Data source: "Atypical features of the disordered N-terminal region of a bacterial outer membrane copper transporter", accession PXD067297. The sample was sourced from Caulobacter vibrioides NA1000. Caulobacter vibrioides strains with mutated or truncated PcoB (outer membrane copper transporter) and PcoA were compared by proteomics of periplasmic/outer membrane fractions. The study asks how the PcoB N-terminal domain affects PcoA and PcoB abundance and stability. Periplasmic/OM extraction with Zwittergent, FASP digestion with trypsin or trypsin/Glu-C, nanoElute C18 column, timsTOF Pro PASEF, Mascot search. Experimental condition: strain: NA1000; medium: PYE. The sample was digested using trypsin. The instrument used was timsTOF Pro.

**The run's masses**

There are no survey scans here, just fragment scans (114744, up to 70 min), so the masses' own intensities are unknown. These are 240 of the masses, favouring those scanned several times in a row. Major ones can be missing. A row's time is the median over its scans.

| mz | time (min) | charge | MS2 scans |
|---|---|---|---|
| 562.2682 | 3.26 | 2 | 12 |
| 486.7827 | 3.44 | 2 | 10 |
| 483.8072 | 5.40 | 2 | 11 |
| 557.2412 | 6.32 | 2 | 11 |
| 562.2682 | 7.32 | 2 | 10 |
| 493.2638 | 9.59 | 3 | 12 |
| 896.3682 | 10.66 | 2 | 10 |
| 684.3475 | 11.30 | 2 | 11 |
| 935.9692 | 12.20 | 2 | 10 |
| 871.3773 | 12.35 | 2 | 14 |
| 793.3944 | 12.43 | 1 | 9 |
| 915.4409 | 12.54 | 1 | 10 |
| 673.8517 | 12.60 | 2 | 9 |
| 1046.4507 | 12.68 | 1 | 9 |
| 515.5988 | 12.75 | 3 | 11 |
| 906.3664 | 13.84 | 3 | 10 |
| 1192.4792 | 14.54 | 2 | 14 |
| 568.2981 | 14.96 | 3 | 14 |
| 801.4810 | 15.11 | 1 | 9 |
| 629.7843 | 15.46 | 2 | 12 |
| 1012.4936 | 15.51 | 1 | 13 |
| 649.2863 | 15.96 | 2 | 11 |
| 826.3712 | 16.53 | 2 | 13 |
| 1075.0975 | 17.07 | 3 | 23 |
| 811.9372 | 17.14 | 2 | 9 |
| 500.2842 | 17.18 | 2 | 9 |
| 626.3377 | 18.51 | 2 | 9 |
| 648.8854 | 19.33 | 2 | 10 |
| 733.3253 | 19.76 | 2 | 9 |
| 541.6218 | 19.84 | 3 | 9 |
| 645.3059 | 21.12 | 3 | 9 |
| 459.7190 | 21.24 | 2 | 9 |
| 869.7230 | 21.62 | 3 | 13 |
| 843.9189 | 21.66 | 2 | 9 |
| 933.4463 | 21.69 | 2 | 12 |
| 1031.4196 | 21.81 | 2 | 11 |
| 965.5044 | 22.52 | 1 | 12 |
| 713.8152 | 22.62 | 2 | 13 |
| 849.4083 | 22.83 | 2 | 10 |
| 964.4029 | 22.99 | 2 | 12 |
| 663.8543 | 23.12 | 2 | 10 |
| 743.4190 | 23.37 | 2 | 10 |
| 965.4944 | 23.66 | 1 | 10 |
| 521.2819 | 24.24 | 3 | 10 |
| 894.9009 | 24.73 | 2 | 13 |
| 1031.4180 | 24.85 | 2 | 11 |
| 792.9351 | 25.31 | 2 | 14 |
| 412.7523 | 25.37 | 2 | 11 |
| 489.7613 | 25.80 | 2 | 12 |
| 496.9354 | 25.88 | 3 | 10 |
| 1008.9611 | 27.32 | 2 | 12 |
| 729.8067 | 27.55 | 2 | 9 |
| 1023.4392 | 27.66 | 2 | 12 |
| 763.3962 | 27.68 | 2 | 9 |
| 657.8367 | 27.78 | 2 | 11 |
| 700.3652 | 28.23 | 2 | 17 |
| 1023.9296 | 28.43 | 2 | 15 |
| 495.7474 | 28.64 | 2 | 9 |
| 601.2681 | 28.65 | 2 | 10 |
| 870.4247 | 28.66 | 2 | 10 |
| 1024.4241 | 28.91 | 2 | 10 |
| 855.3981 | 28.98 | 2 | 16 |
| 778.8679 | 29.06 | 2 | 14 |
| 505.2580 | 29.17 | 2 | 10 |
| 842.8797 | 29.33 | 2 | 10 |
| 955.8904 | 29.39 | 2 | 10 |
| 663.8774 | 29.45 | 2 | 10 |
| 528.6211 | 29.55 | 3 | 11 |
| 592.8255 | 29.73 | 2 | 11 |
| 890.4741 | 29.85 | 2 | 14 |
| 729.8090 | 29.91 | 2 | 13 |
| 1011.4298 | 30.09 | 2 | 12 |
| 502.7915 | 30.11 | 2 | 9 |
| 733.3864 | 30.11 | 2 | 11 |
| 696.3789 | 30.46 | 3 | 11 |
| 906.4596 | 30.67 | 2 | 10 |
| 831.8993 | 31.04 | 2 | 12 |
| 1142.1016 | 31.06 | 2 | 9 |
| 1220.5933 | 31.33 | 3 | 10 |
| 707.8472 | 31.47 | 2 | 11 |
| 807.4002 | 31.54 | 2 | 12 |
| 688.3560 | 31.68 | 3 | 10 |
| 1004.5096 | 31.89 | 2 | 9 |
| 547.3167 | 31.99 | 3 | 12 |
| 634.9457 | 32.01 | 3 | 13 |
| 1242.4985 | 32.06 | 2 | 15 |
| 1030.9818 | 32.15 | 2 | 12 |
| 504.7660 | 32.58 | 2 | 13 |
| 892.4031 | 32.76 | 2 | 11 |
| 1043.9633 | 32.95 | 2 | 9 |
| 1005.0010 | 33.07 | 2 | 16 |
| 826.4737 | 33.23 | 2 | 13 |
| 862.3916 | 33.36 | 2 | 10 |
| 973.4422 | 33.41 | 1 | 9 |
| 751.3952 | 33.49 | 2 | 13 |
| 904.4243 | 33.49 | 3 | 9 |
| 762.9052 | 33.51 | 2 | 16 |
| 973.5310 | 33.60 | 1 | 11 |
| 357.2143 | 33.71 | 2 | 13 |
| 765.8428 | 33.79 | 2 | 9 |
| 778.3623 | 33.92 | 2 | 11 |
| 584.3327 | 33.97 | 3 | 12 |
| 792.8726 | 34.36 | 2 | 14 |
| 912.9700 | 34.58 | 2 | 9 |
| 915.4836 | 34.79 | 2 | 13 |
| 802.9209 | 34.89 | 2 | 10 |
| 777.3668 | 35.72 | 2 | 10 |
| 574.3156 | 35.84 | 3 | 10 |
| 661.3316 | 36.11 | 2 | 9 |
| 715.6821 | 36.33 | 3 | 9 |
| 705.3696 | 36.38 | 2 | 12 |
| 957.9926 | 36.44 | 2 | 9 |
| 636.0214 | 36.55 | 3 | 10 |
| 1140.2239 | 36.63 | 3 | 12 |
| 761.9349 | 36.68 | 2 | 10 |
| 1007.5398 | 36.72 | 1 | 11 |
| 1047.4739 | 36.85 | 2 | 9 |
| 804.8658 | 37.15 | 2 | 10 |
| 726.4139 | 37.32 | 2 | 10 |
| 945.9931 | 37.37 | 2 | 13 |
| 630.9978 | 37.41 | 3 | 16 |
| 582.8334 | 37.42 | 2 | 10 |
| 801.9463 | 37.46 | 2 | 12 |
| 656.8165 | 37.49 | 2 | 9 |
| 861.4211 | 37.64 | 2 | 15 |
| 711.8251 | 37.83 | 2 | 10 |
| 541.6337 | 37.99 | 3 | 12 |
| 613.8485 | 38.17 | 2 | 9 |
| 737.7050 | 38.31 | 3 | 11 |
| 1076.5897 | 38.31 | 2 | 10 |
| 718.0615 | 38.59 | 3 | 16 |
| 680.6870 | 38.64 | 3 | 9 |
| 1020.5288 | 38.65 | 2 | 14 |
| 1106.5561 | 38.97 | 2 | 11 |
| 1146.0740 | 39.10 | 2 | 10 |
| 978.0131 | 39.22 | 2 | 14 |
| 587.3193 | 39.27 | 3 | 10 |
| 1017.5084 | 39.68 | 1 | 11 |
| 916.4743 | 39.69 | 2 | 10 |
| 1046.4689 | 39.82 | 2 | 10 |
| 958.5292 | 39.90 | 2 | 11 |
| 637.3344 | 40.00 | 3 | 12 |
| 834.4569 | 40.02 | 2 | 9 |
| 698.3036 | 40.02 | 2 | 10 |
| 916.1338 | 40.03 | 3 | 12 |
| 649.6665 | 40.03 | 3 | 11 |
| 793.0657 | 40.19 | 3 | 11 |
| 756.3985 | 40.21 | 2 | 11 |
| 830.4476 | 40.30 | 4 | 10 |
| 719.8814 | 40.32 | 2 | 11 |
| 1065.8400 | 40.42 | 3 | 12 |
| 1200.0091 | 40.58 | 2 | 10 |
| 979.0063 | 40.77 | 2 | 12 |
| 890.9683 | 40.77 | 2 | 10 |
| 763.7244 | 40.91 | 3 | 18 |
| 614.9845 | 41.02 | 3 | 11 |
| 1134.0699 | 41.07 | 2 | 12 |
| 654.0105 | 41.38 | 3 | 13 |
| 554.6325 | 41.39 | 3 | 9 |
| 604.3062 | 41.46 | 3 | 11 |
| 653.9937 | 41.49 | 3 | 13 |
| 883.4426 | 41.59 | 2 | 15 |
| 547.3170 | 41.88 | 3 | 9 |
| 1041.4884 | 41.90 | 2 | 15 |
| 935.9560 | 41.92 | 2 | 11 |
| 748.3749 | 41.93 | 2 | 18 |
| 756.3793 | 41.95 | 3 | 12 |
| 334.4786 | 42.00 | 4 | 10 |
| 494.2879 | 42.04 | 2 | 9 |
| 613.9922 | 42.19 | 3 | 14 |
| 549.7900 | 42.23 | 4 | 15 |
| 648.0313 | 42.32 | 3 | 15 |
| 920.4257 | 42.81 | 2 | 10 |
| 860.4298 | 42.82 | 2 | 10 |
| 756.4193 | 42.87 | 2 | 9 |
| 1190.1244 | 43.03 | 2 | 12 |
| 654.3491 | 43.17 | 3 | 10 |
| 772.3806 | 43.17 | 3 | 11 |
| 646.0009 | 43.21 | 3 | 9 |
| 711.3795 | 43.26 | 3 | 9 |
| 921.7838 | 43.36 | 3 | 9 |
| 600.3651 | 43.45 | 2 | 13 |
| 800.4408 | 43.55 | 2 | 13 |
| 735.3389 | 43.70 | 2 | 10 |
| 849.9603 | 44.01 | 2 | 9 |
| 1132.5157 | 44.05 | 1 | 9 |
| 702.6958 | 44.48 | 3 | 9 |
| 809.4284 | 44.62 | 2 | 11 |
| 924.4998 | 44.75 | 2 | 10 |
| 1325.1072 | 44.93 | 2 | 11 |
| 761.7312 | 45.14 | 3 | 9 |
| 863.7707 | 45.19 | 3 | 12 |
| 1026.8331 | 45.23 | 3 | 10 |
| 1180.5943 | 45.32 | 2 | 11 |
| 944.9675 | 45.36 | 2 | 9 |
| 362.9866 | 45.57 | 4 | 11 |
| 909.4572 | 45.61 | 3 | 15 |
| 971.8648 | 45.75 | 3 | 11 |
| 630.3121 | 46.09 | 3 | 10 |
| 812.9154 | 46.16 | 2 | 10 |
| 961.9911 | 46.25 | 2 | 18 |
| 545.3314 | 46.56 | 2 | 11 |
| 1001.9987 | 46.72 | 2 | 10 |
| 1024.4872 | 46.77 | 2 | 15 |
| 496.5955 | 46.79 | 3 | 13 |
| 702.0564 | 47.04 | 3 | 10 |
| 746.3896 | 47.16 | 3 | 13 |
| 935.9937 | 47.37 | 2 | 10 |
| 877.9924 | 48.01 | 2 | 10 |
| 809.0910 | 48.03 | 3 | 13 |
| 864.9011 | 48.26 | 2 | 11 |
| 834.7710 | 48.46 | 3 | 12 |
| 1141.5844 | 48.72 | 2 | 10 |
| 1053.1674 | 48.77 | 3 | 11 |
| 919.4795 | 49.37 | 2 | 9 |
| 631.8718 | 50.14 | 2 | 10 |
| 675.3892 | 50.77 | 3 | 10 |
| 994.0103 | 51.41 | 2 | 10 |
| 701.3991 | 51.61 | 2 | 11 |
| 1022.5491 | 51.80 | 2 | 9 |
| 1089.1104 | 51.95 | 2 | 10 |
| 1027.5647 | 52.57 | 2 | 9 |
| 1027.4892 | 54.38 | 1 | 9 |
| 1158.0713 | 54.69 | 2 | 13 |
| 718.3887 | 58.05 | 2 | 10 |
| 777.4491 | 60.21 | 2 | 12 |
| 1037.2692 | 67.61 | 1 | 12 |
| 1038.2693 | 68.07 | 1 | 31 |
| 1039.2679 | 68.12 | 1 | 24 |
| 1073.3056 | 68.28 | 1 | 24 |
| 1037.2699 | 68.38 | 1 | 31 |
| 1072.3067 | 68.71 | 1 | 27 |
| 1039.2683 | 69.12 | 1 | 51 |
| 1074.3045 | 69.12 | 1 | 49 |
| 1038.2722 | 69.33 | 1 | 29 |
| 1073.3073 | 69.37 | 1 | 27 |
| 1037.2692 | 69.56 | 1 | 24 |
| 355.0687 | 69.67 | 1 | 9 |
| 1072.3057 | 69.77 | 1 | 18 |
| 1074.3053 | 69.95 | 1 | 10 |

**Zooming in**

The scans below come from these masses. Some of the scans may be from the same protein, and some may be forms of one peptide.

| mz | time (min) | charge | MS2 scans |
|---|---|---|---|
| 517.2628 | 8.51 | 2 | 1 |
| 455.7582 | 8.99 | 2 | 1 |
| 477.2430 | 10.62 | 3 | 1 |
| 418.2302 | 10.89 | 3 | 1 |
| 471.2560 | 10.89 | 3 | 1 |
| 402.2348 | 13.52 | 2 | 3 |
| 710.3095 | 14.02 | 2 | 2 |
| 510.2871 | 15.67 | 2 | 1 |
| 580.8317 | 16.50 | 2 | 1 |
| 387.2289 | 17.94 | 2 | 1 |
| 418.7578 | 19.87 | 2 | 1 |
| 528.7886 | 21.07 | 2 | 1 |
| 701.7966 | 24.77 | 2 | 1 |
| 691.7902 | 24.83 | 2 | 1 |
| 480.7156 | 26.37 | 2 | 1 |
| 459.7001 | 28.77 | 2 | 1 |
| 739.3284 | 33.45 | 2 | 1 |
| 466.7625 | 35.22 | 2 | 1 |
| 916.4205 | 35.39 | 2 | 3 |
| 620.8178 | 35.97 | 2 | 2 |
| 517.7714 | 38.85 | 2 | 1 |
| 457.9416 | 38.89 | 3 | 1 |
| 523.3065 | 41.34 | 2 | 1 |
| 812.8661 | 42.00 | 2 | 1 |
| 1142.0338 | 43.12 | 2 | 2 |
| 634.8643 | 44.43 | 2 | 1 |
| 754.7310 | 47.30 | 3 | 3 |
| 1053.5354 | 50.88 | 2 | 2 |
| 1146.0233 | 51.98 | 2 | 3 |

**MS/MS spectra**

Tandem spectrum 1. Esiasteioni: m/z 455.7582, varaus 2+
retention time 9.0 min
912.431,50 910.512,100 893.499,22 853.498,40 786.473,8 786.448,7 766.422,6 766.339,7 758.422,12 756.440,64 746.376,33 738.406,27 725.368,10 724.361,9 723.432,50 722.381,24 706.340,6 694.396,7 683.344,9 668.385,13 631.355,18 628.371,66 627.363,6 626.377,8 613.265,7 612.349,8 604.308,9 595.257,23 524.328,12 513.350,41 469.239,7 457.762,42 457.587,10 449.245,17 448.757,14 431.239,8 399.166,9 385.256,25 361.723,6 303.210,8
Peptide call: GPQDKPLR
Match confidence: near certain
Alternative assignments: nothing close
Fragment annotation:
y3 385.256
internal PQDK 469.239
y4 513.350
y5 628.371
y6 756.440
y7 853.498
prec 910.512

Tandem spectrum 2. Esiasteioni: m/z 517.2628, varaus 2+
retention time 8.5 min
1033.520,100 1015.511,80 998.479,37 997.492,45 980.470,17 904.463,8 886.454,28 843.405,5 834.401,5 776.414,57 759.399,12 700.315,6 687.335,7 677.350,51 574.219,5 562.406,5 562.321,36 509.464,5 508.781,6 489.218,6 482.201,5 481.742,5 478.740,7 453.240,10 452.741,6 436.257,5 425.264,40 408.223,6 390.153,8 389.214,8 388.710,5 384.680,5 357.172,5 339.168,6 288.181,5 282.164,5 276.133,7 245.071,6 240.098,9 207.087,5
Peptide call: EQVDHHLR
Match confidence: near certain
Alternative assignments: nothing close
Fragment annotation:
b2-H2O 240.098
b3-H2O 339.168
b3 357.172
y6++ 388.710
internal DHH 390.153
y3 425.264
y7++ 452.741
internal VDHH 489.218
y4 562.321
y5 677.350
y6-NH3 759.399
y6 776.414
y7-H2O 886.454
y7 904.463
prec 1033.520

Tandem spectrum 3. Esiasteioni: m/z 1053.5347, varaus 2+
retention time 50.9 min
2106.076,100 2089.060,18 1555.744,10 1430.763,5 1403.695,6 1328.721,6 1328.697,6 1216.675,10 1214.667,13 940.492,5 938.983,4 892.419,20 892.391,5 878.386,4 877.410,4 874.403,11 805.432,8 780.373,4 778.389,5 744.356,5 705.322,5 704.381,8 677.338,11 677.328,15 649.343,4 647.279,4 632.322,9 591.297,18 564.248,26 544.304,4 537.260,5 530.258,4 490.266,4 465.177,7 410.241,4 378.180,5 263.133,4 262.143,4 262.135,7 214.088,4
Peptide call: VMFGEITNPQLATITDLDK
Match confidence: very likely
Alternative assignments: nothing close
Fragment annotation:
y2 262.143
b3 378.180
internal PQLA 410.241
internal MFGE 465.177
b5 564.248
y5 591.297
b6 677.328
y6 704.381
b7 778.389
y7 805.432
b8-H2O 874.403
b8 892.419
y11 1214.667
y12 1328.697
prec 2106.076

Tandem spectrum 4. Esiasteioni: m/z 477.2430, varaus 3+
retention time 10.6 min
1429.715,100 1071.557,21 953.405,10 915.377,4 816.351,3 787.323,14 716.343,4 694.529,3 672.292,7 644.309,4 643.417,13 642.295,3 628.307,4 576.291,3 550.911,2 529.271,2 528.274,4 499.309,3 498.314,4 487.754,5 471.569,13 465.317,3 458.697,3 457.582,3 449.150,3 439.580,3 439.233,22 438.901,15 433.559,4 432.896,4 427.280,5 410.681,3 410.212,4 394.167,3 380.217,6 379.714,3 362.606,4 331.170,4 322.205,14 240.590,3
Peptide call: DSRPSEDGAAIRR
Match confidence: near certain
Alternative assignments: nothing close
Fragment annotation:
y6++ 322.205
a3 331.170
y7++ 379.714
b7++ 394.167
y3-NH3 427.280
y12+++ 438.901
y12+++ iso1 439.233
prec-NH3+++ 471.569
y9++ 487.754
y4-NH3 498.314
b12++ 628.307
b6 672.292
b7 787.323
b9 915.377
y10 1071.557
prec 1429.715

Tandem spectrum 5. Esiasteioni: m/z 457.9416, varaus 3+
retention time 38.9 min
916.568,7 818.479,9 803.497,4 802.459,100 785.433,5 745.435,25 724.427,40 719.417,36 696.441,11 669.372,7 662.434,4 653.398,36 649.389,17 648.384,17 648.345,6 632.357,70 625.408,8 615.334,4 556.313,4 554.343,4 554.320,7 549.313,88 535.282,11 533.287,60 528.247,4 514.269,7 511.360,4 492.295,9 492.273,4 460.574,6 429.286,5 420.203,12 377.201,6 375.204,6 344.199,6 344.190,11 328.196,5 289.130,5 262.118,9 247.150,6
Peptide call: KASGLPVAVGFGIR
Match confidence: very likely
Alternative assignments: nothing close
Fragment annotation:
internal GFG 262.118
y3-NH3 328.196
b4 344.190
internal AVGF 375.204
y4 492.295
y5 549.313
b6 554.320
y6 648.384
b7 653.398
a8 696.441
y7 719.417
b8 724.427
y8 818.479

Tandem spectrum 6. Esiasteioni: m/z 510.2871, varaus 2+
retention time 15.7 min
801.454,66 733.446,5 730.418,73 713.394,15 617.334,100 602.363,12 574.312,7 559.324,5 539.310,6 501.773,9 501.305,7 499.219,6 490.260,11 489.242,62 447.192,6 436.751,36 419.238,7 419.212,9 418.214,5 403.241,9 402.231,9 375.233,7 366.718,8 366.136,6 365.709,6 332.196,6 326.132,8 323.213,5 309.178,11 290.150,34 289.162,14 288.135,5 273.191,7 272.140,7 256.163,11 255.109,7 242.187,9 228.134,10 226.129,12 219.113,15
Peptide call: FAALKAENR
Match confidence: near certain
Alternative assignments: nothing close
Fragment annotation:
b2 219.113
internal LK 242.187
b3-H2O 272.140
y2 289.162
b3 290.150
y5++ 309.178
y6++ 365.709
b4 403.241
y8++ 436.751
y4 489.242
prec-NH3++ 501.773
b6 602.363
y5 617.334
b7-H2O 713.394
y6 730.418
y7 801.454

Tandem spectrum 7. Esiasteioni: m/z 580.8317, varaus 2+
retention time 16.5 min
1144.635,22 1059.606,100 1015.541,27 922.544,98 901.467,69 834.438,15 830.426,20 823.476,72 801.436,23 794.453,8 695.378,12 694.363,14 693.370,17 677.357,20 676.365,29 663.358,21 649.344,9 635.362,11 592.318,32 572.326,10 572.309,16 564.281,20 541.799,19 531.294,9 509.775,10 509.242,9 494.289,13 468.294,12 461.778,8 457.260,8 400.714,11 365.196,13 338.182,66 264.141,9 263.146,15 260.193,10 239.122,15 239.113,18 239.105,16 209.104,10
Peptide call: THVGNLAHALK
Match confidence: near certain
Alternative assignments: nothing close
Fragment annotation:
internal AH 209.104
b2 239.113
y2 260.193
b3 338.182
y9++ 461.778
y4 468.294
b5 509.242
prec-NH3++ 572.309
b7 693.370
y8 823.476
b8 830.426
b9 901.467
y9 922.544
y10 1059.606

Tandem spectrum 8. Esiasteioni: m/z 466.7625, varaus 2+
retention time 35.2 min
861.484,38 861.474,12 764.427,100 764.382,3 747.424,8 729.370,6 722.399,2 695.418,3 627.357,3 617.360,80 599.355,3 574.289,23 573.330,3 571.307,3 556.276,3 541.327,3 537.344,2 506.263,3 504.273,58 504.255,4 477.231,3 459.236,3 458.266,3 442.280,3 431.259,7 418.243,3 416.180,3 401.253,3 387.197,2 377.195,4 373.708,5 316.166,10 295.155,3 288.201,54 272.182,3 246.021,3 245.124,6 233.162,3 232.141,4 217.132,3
Peptide call: APFLTDIR
Match confidence: near certain
Alternative assignments: nothing close
Fragment annotation:
y2 288.201
b3 316.166
y6-H2O++ 373.708
internal FLTD 477.231
y4 504.273
internal PFLTD 574.289
y5-H2O 599.355
y5 617.360
y6 764.427
y7 861.484

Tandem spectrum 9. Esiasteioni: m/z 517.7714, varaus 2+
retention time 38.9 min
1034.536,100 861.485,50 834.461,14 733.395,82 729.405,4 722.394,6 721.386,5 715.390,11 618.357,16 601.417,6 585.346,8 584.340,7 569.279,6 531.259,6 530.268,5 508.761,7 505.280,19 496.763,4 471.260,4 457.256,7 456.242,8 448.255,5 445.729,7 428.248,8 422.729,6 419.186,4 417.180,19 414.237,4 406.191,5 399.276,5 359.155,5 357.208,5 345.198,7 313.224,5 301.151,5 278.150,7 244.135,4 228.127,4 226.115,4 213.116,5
Peptide call: [Acetyl]-MKDLGGLMK
Match confidence: near certain
Alternative assignments: nothing close
Fragment annotation:
y2 278.150
internal KDLG 414.237
b3 417.180
y8-NH3++ 422.729
y4 448.255
y5 505.280
prec-H2O++ 508.761
b4 530.268
b5-H2O 569.279
y6 618.357
y7-H2O 715.390
y7 733.395
y8 861.485
prec 1034.536

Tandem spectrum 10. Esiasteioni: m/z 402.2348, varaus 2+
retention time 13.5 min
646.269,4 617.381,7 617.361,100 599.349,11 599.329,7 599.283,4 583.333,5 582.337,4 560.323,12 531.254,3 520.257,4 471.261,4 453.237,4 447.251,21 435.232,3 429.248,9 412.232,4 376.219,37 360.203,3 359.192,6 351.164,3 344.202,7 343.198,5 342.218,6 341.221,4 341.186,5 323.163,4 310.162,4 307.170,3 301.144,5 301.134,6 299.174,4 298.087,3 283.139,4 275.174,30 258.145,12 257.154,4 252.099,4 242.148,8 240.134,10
Peptide call: SVGLATQK
Match confidence: near certain
Alternative assignments: nothing close
Fragment annotation:
internal GLA 242.148
y2-NH3 258.145
y2 275.174
internal VGLA 341.221
internal GLAT 343.198
y3-NH3 359.192
y3 376.219
y4-H2O 429.248
y4 447.251
y6-H2O 599.349
y6 617.361

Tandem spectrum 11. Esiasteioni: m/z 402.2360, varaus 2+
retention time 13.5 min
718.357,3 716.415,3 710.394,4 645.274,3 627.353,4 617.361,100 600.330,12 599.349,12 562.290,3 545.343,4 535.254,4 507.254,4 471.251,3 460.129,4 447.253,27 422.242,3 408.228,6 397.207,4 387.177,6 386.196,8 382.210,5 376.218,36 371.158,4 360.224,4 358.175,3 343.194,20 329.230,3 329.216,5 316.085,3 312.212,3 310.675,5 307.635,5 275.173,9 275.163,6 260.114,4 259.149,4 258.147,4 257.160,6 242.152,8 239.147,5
The same precursor as scan 10 and at about the same time. Recurring here: that scan's y2, y3, y4 and y6.
Peptide call: SVGLATQK
Match confidence: very likely
Alternative assignments: nothing close
Fragment annotation:
internal GLA 242.152
y2-H2O 257.160
y2-NH3 258.147
y2 275.173
y3 376.218
y4 447.253
y6-H2O 599.349
y6-NH3 600.330
y6 617.361

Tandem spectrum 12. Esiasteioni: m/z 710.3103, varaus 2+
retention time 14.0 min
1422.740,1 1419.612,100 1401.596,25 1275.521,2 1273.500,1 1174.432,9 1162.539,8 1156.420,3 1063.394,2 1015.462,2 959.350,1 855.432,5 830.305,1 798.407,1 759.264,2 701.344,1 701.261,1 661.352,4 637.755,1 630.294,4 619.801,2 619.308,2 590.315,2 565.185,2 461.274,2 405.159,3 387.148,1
Peptide call: C[Carbamidomethyl]PFC[Carbamidomethyl]GHAESQVK
Match confidence: near certain
Alternative assignments: nothing close
Fragment annotation:
b3-H2O 387.148
b3 405.159
y4 461.274
b4 565.185
y5 590.315
y11++ 630.294
y6 661.352
b6 759.264
y7 798.407
b7 830.305
y8 855.432
b8 959.350
y9 1015.462
b10-H2O 1156.420
y10 1162.539
b10 1174.432
b11 1273.500
prec 1419.612

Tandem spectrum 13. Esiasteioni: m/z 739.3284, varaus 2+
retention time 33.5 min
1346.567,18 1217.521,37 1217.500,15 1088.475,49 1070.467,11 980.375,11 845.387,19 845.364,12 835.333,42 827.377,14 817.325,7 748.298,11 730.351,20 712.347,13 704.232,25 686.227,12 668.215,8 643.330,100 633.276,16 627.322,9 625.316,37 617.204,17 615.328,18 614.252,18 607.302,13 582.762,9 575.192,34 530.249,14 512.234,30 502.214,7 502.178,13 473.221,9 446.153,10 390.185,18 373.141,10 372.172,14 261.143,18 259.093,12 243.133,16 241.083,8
Peptide call: LTEEGLSDGGEEEL
Match confidence: near certain
Alternative assignments: nothing close
Fragment annotation:
internal EE-H2O 241.083
y2-H2O 243.133
internal EE 259.093
y2 261.143
y3-H2O 372.172
y3 390.185
b4 473.221
b5-H2O 512.234
b5 530.249
b6-H2O 625.316
y6 633.276
b6 643.330
b7-H2O 712.347
b7 730.351
y7 748.298
y8-H2O 817.325
b8-H2O 827.377
y8 835.333
b8 845.387
b11-H2O 1070.467
b11 1088.475
b12 1217.521
b13 1346.567

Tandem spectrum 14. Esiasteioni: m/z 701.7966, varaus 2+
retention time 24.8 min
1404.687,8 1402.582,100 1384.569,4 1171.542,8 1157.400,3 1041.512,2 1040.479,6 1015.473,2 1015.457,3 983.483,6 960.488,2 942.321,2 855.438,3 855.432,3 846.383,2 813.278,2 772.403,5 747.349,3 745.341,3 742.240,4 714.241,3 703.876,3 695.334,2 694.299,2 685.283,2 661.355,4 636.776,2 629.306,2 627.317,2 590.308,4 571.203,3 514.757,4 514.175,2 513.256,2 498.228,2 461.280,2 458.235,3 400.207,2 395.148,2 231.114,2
Peptide call: C[Pyro-carbamidomethyl]PFC[Carbamidomethyl]GHAESQVK
Match confidence: toss-up
Alternative assignments: nothing close
Fragment annotation:
y5 590.308
y6 661.355
b6 742.240
b7 813.278
y8 855.432
b8 942.321
y9 1015.457
b10 1157.400
prec 1402.582

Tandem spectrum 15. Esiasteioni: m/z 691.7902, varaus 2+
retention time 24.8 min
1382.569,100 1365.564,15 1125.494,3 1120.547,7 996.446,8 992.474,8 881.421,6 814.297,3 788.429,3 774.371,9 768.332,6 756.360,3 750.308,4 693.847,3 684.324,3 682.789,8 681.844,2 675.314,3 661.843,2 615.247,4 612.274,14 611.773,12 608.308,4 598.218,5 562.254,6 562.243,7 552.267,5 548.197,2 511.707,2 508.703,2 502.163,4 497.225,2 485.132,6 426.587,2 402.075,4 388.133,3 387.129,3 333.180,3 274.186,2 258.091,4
Peptide call: C[Carbamidomethyl]PEDLC[Carbamidomethyl]FQGEK
Match confidence: near certain
Alternative assignments: nothing close
Fragment annotation:
b2 258.091
y3 333.180
b3 387.129
b4 502.163
y5 608.308
y10++ 611.773
y10++ iso1 612.274
b5 615.247
prec-H2O++ 682.789
y6 768.332
y7 881.421
y8 996.446
y9 1125.494
prec 1382.569

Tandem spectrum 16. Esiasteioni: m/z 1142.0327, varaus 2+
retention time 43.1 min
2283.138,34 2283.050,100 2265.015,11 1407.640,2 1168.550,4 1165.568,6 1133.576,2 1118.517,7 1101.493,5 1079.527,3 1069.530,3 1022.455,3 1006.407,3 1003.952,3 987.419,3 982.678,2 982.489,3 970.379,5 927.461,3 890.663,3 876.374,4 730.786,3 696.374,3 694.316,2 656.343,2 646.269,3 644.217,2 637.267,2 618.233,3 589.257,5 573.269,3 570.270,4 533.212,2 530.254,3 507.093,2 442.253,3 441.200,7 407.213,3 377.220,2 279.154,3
Peptide call: QLESMGETELPSSTVGEMVMK
Match confidence: very likely
Alternative assignments: nothing close
Fragment annotation:
y3 377.220
b4-NH3 441.200
b5 589.257
y6 694.316
b8 876.374
b9-H2O 987.419
b10-NH3 1101.493
b10 1118.517
y11 1165.568
prec 2283.050

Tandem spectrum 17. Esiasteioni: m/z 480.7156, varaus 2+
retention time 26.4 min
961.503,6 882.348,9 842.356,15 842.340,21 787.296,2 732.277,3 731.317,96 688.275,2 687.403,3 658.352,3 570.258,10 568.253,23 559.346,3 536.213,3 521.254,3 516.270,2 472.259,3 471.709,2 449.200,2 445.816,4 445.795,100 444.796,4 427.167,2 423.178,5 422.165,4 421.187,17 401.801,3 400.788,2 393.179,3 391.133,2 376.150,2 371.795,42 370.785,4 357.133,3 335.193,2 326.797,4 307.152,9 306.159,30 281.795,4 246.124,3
Peptide call: TQYFDMR
Match confidence: near certain
Alternative assignments: nothing close
Fragment annotation:
y2 306.159
b3-NH3 376.150
b3 393.179
y3 421.187
prec-H2O++ 471.709
y4 568.253
y5 731.317
y6-NH3 842.356

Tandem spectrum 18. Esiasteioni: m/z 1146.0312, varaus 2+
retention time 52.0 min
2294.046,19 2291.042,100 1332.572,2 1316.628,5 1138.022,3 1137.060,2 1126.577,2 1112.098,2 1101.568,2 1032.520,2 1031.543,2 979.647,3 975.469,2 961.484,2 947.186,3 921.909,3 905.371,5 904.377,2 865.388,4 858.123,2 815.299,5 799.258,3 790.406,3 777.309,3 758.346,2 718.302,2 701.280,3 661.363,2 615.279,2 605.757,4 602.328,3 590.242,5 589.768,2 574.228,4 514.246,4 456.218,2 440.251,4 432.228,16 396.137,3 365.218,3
Peptide call: QAQMMQDAAGPMAGLMGGLPGMK
Match confidence: very likely
Alternative assignments: nothing close
Fragment annotation:
y4 432.228
b5 590.242
y6 602.328
b6-NH3 701.280
b6 718.302
y8 790.406
b8 904.377
y11 1031.543
y14 1316.628
prec 2291.042

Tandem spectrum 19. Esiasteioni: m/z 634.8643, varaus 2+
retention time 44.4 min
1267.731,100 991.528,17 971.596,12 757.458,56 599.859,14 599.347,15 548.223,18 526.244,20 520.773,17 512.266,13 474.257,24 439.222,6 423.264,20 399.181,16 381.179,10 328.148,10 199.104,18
Peptide call: APETLAGLIEVR
Match confidence: very likely
Alternative assignments: nothing close
Fragment annotation:
internal PET 328.148
b4-H2O 381.179
b4 399.181
b5 512.266
y11++ 599.347
y7 757.458
y9 971.596

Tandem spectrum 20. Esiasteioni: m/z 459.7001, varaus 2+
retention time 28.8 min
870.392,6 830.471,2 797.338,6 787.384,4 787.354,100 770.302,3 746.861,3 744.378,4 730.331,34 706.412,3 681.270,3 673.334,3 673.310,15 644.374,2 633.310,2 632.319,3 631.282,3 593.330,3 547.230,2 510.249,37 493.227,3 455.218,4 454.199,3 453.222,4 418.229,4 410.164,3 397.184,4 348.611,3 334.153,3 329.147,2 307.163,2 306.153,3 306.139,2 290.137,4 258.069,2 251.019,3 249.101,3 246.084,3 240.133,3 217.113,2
Peptide call: MGGYGFMR
Match confidence: near certain
Alternative assignments: nothing close
Fragment annotation:
y2 306.153
y3 453.222
y4-NH3 493.227
y4 510.249
y5 673.310
y6 730.331
y7 787.354

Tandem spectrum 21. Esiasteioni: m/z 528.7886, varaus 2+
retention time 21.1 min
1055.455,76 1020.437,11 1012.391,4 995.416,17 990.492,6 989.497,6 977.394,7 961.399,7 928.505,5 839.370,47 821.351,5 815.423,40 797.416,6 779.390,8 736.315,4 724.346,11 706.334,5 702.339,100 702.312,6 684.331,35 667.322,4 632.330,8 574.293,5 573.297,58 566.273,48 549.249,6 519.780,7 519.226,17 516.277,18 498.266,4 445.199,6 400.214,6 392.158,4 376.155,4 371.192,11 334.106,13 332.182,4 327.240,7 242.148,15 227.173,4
Peptide call: GALIEGPSGAGK
Match confidence: very likely
Alternative assignments: nothing close
Fragment annotation:
internal LI 227.173
b3 242.148
y6-H2O 498.266
y6 516.277
prec-H2O++ 519.780
y7 573.297
y8-H2O 684.331
y8 702.339
y9-H2O 797.416
y9 815.423
y10 928.505
Further peaks fit a co-eluting peptide: SMDGTPYMR (2+), giving b3 334.106, y4 566.273, y5 667.322, y6 724.346, y7 839.370

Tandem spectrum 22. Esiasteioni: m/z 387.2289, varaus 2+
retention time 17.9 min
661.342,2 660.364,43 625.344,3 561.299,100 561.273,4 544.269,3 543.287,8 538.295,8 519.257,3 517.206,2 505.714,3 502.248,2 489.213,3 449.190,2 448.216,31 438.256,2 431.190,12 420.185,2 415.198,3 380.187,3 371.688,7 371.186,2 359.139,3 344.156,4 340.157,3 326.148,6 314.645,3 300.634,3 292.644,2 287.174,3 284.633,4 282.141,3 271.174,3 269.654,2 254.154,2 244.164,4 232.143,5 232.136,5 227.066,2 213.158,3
Peptide call: LVIGESR
Match confidence: toss-up
Alternative assignments: nothing close
Fragment annotation:
b2 213.158
y4-NH3 431.190
y4 448.216
y5-H2O 543.287
y5-NH3 544.269
y5 561.299
y6 660.364

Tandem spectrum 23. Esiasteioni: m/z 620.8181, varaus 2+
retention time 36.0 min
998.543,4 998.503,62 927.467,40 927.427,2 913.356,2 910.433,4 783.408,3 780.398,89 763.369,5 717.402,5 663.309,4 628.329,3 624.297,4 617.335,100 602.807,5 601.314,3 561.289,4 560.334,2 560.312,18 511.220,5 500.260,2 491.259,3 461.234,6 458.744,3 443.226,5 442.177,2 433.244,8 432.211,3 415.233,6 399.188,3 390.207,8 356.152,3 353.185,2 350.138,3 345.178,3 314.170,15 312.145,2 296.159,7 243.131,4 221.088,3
Peptide call: EIAFYGGLTNR
Match confidence: near certain
Alternative assignments: nothing close
Fragment annotation:
b2 243.131
b3-H2O 296.159
b3 314.170
y3 390.207
a4 433.244
b4-H2O 443.226
b4 461.234
y5 560.312
y6 617.335
b5 624.297
b6-H2O 663.309
y7-NH3 763.369
y7 780.398
y8-NH3 910.433
y8 927.467
y9 998.503

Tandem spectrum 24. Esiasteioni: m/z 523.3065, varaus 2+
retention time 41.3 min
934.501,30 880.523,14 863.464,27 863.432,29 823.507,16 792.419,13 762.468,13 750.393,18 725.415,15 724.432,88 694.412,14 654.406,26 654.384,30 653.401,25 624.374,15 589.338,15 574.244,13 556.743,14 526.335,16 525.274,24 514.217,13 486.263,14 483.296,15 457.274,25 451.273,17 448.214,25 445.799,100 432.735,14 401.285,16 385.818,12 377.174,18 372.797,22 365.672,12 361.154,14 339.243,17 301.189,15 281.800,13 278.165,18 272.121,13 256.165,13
Peptide call: KASGLPVAVGF
Match confidence: near certain
Alternative assignments: nothing close
Fragment annotation:
b5 457.274
y6 589.338
b7 653.401
b8 724.432
b9 823.507
b10 880.523

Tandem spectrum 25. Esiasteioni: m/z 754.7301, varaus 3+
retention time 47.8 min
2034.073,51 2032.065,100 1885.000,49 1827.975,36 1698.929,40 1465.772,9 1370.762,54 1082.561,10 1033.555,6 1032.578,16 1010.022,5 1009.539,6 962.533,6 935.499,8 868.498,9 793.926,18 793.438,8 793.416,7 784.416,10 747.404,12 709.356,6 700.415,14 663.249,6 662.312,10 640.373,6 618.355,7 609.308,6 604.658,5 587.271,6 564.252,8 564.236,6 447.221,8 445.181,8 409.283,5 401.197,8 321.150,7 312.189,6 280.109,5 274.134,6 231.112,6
Relative to scan 3, this peptide measures about 156.11 Da heavier. Shared peaks include scan 3's b5. Moved by the same mass: scan 3's y5 to 747.404 (y6 here), y11 to 1370.762 (y12 here).
Peptide call: VMFGEITNPQLATITDLDKR
Match confidence: very likely
Alternative assignments: nothing close
Fragment annotation:
internal FGEI 447.221
b5 564.252
y6 747.404
y14-H2O++ 784.416
y14++ 793.438
y9 1032.578
y12 1370.762
y15 1698.929
y16 1827.975
y17 1885.000
y18 2032.065

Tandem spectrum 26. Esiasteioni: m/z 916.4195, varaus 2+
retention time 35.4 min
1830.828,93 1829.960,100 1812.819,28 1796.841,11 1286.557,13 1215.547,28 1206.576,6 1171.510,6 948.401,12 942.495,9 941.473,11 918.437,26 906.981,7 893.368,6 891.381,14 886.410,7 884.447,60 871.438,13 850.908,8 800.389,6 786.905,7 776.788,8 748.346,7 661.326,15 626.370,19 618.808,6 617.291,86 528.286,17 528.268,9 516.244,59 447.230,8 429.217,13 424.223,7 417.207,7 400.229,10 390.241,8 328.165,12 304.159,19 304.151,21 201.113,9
Peptide call: MTLTVDDDGPGLTPDER
Match confidence: near certain
Alternative assignments: nothing close
Fragment annotation:
y2 304.159
b4-H2O 429.217
b4 447.230
y4 516.244
b5-H2O 528.286
y5 617.291
b6 661.326
y15++ 800.389
y16++ 850.908
y8 884.447
b8 891.381
y9 941.473
b9 948.401
y12 1286.557

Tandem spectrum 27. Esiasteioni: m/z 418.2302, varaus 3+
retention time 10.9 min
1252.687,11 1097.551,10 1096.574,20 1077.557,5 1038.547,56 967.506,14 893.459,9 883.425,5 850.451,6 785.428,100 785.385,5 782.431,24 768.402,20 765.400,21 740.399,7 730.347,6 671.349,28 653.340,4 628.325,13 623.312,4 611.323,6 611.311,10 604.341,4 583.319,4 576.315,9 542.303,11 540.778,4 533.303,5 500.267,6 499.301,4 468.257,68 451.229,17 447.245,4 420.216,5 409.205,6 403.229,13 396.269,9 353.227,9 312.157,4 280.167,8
Peptide call: RPVDPERVER
Match confidence: near certain
Alternative assignments: nothing close
Fragment annotation:
y4++ 280.167
internal PVD 312.157
b3 353.227
y3 403.229
internal PVDP 409.205
b4-NH3 451.229
b4 468.257
y8++ 500.267
y4-NH3 542.303
internal PERVE 611.311
y5-NH3 671.349
y6-NH3 768.402
y6 785.428
b7 850.451
y7-NH3 883.425
y9 1096.574

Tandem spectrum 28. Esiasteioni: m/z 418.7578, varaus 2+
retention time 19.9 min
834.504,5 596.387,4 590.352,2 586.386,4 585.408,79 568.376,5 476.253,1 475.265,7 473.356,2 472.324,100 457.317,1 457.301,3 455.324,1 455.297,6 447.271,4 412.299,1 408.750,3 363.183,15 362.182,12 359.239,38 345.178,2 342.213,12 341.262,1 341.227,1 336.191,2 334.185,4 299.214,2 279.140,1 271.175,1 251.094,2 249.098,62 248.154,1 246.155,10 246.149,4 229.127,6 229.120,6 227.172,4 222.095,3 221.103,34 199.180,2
Peptide call: HGGLIALR
Match confidence: likely
Alternative assignments: nothing close
Fragment annotation:
y2-NH3 271.175
y3-H2O 341.227
y3-NH3 342.213
y3 359.239
y4-NH3 455.297
y4 472.324
y5-NH3 568.376
y5 585.408

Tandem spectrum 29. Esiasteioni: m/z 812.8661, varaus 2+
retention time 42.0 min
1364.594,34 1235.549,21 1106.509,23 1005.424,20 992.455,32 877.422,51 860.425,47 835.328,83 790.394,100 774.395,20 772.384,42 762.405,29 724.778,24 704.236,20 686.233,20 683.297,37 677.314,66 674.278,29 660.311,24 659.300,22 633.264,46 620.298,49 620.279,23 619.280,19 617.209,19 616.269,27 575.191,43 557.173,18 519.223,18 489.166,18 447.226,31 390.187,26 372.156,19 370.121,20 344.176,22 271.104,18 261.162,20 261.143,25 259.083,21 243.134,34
Compared with scan 13, the neutral mass is about 147.08 Da heavier. The peaks in common include that scan's y2, y3, y6 and y8. Moved by the same mass: scan 13's b4 to 620.298 (b5 here), b5 to 677.314 (b6 here), b6 to 790.394 (b7 here), b7 to 877.422 (b8 here), b8 to 992.455 (b9 here).
Peptide call: FLTEEGLSDGGEEEL
Match confidence: near certain
Alternative assignments: nothing close
Fragment annotation:
y2-H2O 243.134
y2 261.143
b2 261.162
y3 390.187
y4 519.223
b5 620.298
y6 633.264
b6-H2O 659.300
b6 677.314
a7 762.405
b7-H2O 772.384
b7 790.394
y8 835.328
b8 877.422
b9 992.455
y10 1005.424
b11 1106.509
b12 1235.549
b13 1364.594

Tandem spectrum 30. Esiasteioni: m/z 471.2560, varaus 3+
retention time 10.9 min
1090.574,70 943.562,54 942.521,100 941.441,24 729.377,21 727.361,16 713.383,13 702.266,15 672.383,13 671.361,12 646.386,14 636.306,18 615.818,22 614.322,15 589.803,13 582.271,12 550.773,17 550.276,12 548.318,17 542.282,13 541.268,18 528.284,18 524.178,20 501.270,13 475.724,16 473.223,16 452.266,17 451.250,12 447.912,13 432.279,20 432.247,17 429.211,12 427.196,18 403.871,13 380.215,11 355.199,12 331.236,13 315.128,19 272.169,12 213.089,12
Peptide call: ALHGAGEKTDTLAK
Match confidence: very likely
Alternative assignments: nothing close
Fragment annotation:
internal GAGE 315.128
y3 331.236
y7-NH3++ 380.215
y4 432.279
b11++ 541.268
y12++ 614.322
b7 636.306
y11 1090.574

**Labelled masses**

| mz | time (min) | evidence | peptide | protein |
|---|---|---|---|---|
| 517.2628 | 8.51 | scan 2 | EQVDHHLR | histidine kinase (A0A0H3CAV5) |
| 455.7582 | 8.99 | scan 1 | GPQDKPLR | histidine kinase (A0A0H3CAV5) |
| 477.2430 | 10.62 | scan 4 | DSRPSEDGAAIRR | nrdR |
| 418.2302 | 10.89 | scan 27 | RPVDPERVER | nrdR |
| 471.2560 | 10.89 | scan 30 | ALHGAGEKTDTLAK | nuoM |
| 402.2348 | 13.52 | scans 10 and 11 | SVGLATQK | nrdR |
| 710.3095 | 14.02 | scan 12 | C[Carbamidomethyl]PFC[Carbamidomethyl]GHAESQVK | nrdR |
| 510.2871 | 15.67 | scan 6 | FAALKAENR | trpA |
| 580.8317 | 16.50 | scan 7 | THVGNLAHALK | histidine kinase (A0A0H3CAV5) |
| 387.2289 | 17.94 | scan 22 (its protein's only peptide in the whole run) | LVIGESR (uncertain) | TetR family transcriptional regulator (A0A258DBP1), if the peptide is right (rests on one peptide) |
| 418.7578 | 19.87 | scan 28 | HGGLIALR (uncertain) | hprK, if the peptide is right |
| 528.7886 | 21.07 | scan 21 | GALIEGPSGAGK | hprK |
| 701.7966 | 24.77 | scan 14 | C[Pyro-carbamidomethyl]PFC[Carbamidomethyl]GHAESQVK (only a guess) | nrdR, if the peptide is right |
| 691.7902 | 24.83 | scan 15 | C[Carbamidomethyl]PEDLC[Carbamidomethyl]FQGEK | histidine kinase (A0A0H3CAV5) |
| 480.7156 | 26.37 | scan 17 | TQYFDMR | histidine kinase (A0A0H3CAV5) |
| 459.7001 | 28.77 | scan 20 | MGGYGFMR | nuoM |
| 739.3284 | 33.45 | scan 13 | LTEEGLSDGGEEEL | nrdR |
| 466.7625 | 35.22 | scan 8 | APFLTDIR | histidine kinase (A0A0H3CAV5) |
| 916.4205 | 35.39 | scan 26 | MTLTVDDDGPGLTPDER | histidine kinase (A0A0H3CAV5) |
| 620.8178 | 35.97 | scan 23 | EIAFYGGLTNR | nuoM |
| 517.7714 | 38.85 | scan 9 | [Acetyl]-MKDLGGLMK | CCNA_00269 |
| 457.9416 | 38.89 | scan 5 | KASGLPVAVGFGIR | trpA |
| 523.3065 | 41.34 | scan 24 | KASGLPVAVGF | trpA |
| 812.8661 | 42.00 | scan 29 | FLTEEGLSDGGEEEL | nrdR |
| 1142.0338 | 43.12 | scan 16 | QLESMGETELPSSTVGEMVMK | nrdR |
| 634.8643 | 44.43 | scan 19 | APETLAGLIEVR | hprK |
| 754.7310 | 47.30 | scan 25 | VMFGEITNPQLATITDLDKR | nuoM |
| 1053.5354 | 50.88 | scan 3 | VMFGEITNPQLATITDLDK | nuoM |
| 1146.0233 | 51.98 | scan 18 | QAQMMQDAAGPMAGLMGGLPGMK | CCNA_00269 |

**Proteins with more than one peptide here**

- Scans 1, 2, 7, 8, 15, 17 and 26: 7 peptides of histidine kinase (CCNA_02853, A0A0H3CAV5). These scans cover residues 70-77, 129-143, 255-265, 295-302, 349-359 and 393-409 of its 465 residues.
- Scans 3, 20, 23, 25 and 30: 5 peptides of NADH-quinone oxidoreductase chain M (nuoM, A0A0H3C7Z6). These scans cover residues 30-43, 261-268, 365-375 and 438-457 of its 500 residues.
- Scans 4, 10, 11, 12, 13, 16, 27 and 29: 7 peptides of Transcriptional repressor NrdR (nrdR, B8H533). These scans cover residues 3-27, 69-86, 94-114 and 143-157 of its 157 residues. Scan 14 may belong here too.
- Scans 5, 6 and 24: 3 peptides of Tryptophan synthase alpha chain (trpA, B8H661). These scans cover residues 10-18 and 204-217 of its 275 residues.
- Scans 9 and 18: 2 peptides of Nucleoid-associated protein CCNA_00269 (CCNA_00269, B8GYD9). These scans cover residues 1-9 and 86-108 of its 109 residues.
- Scans 19 and 21: 2 peptides of Serine kinase/phosphatase HprK (hprK, A0A0H3C5G7). These scans cover residues 18-29 and 62-73 of its 144 residues. Scan 28 may belong here too.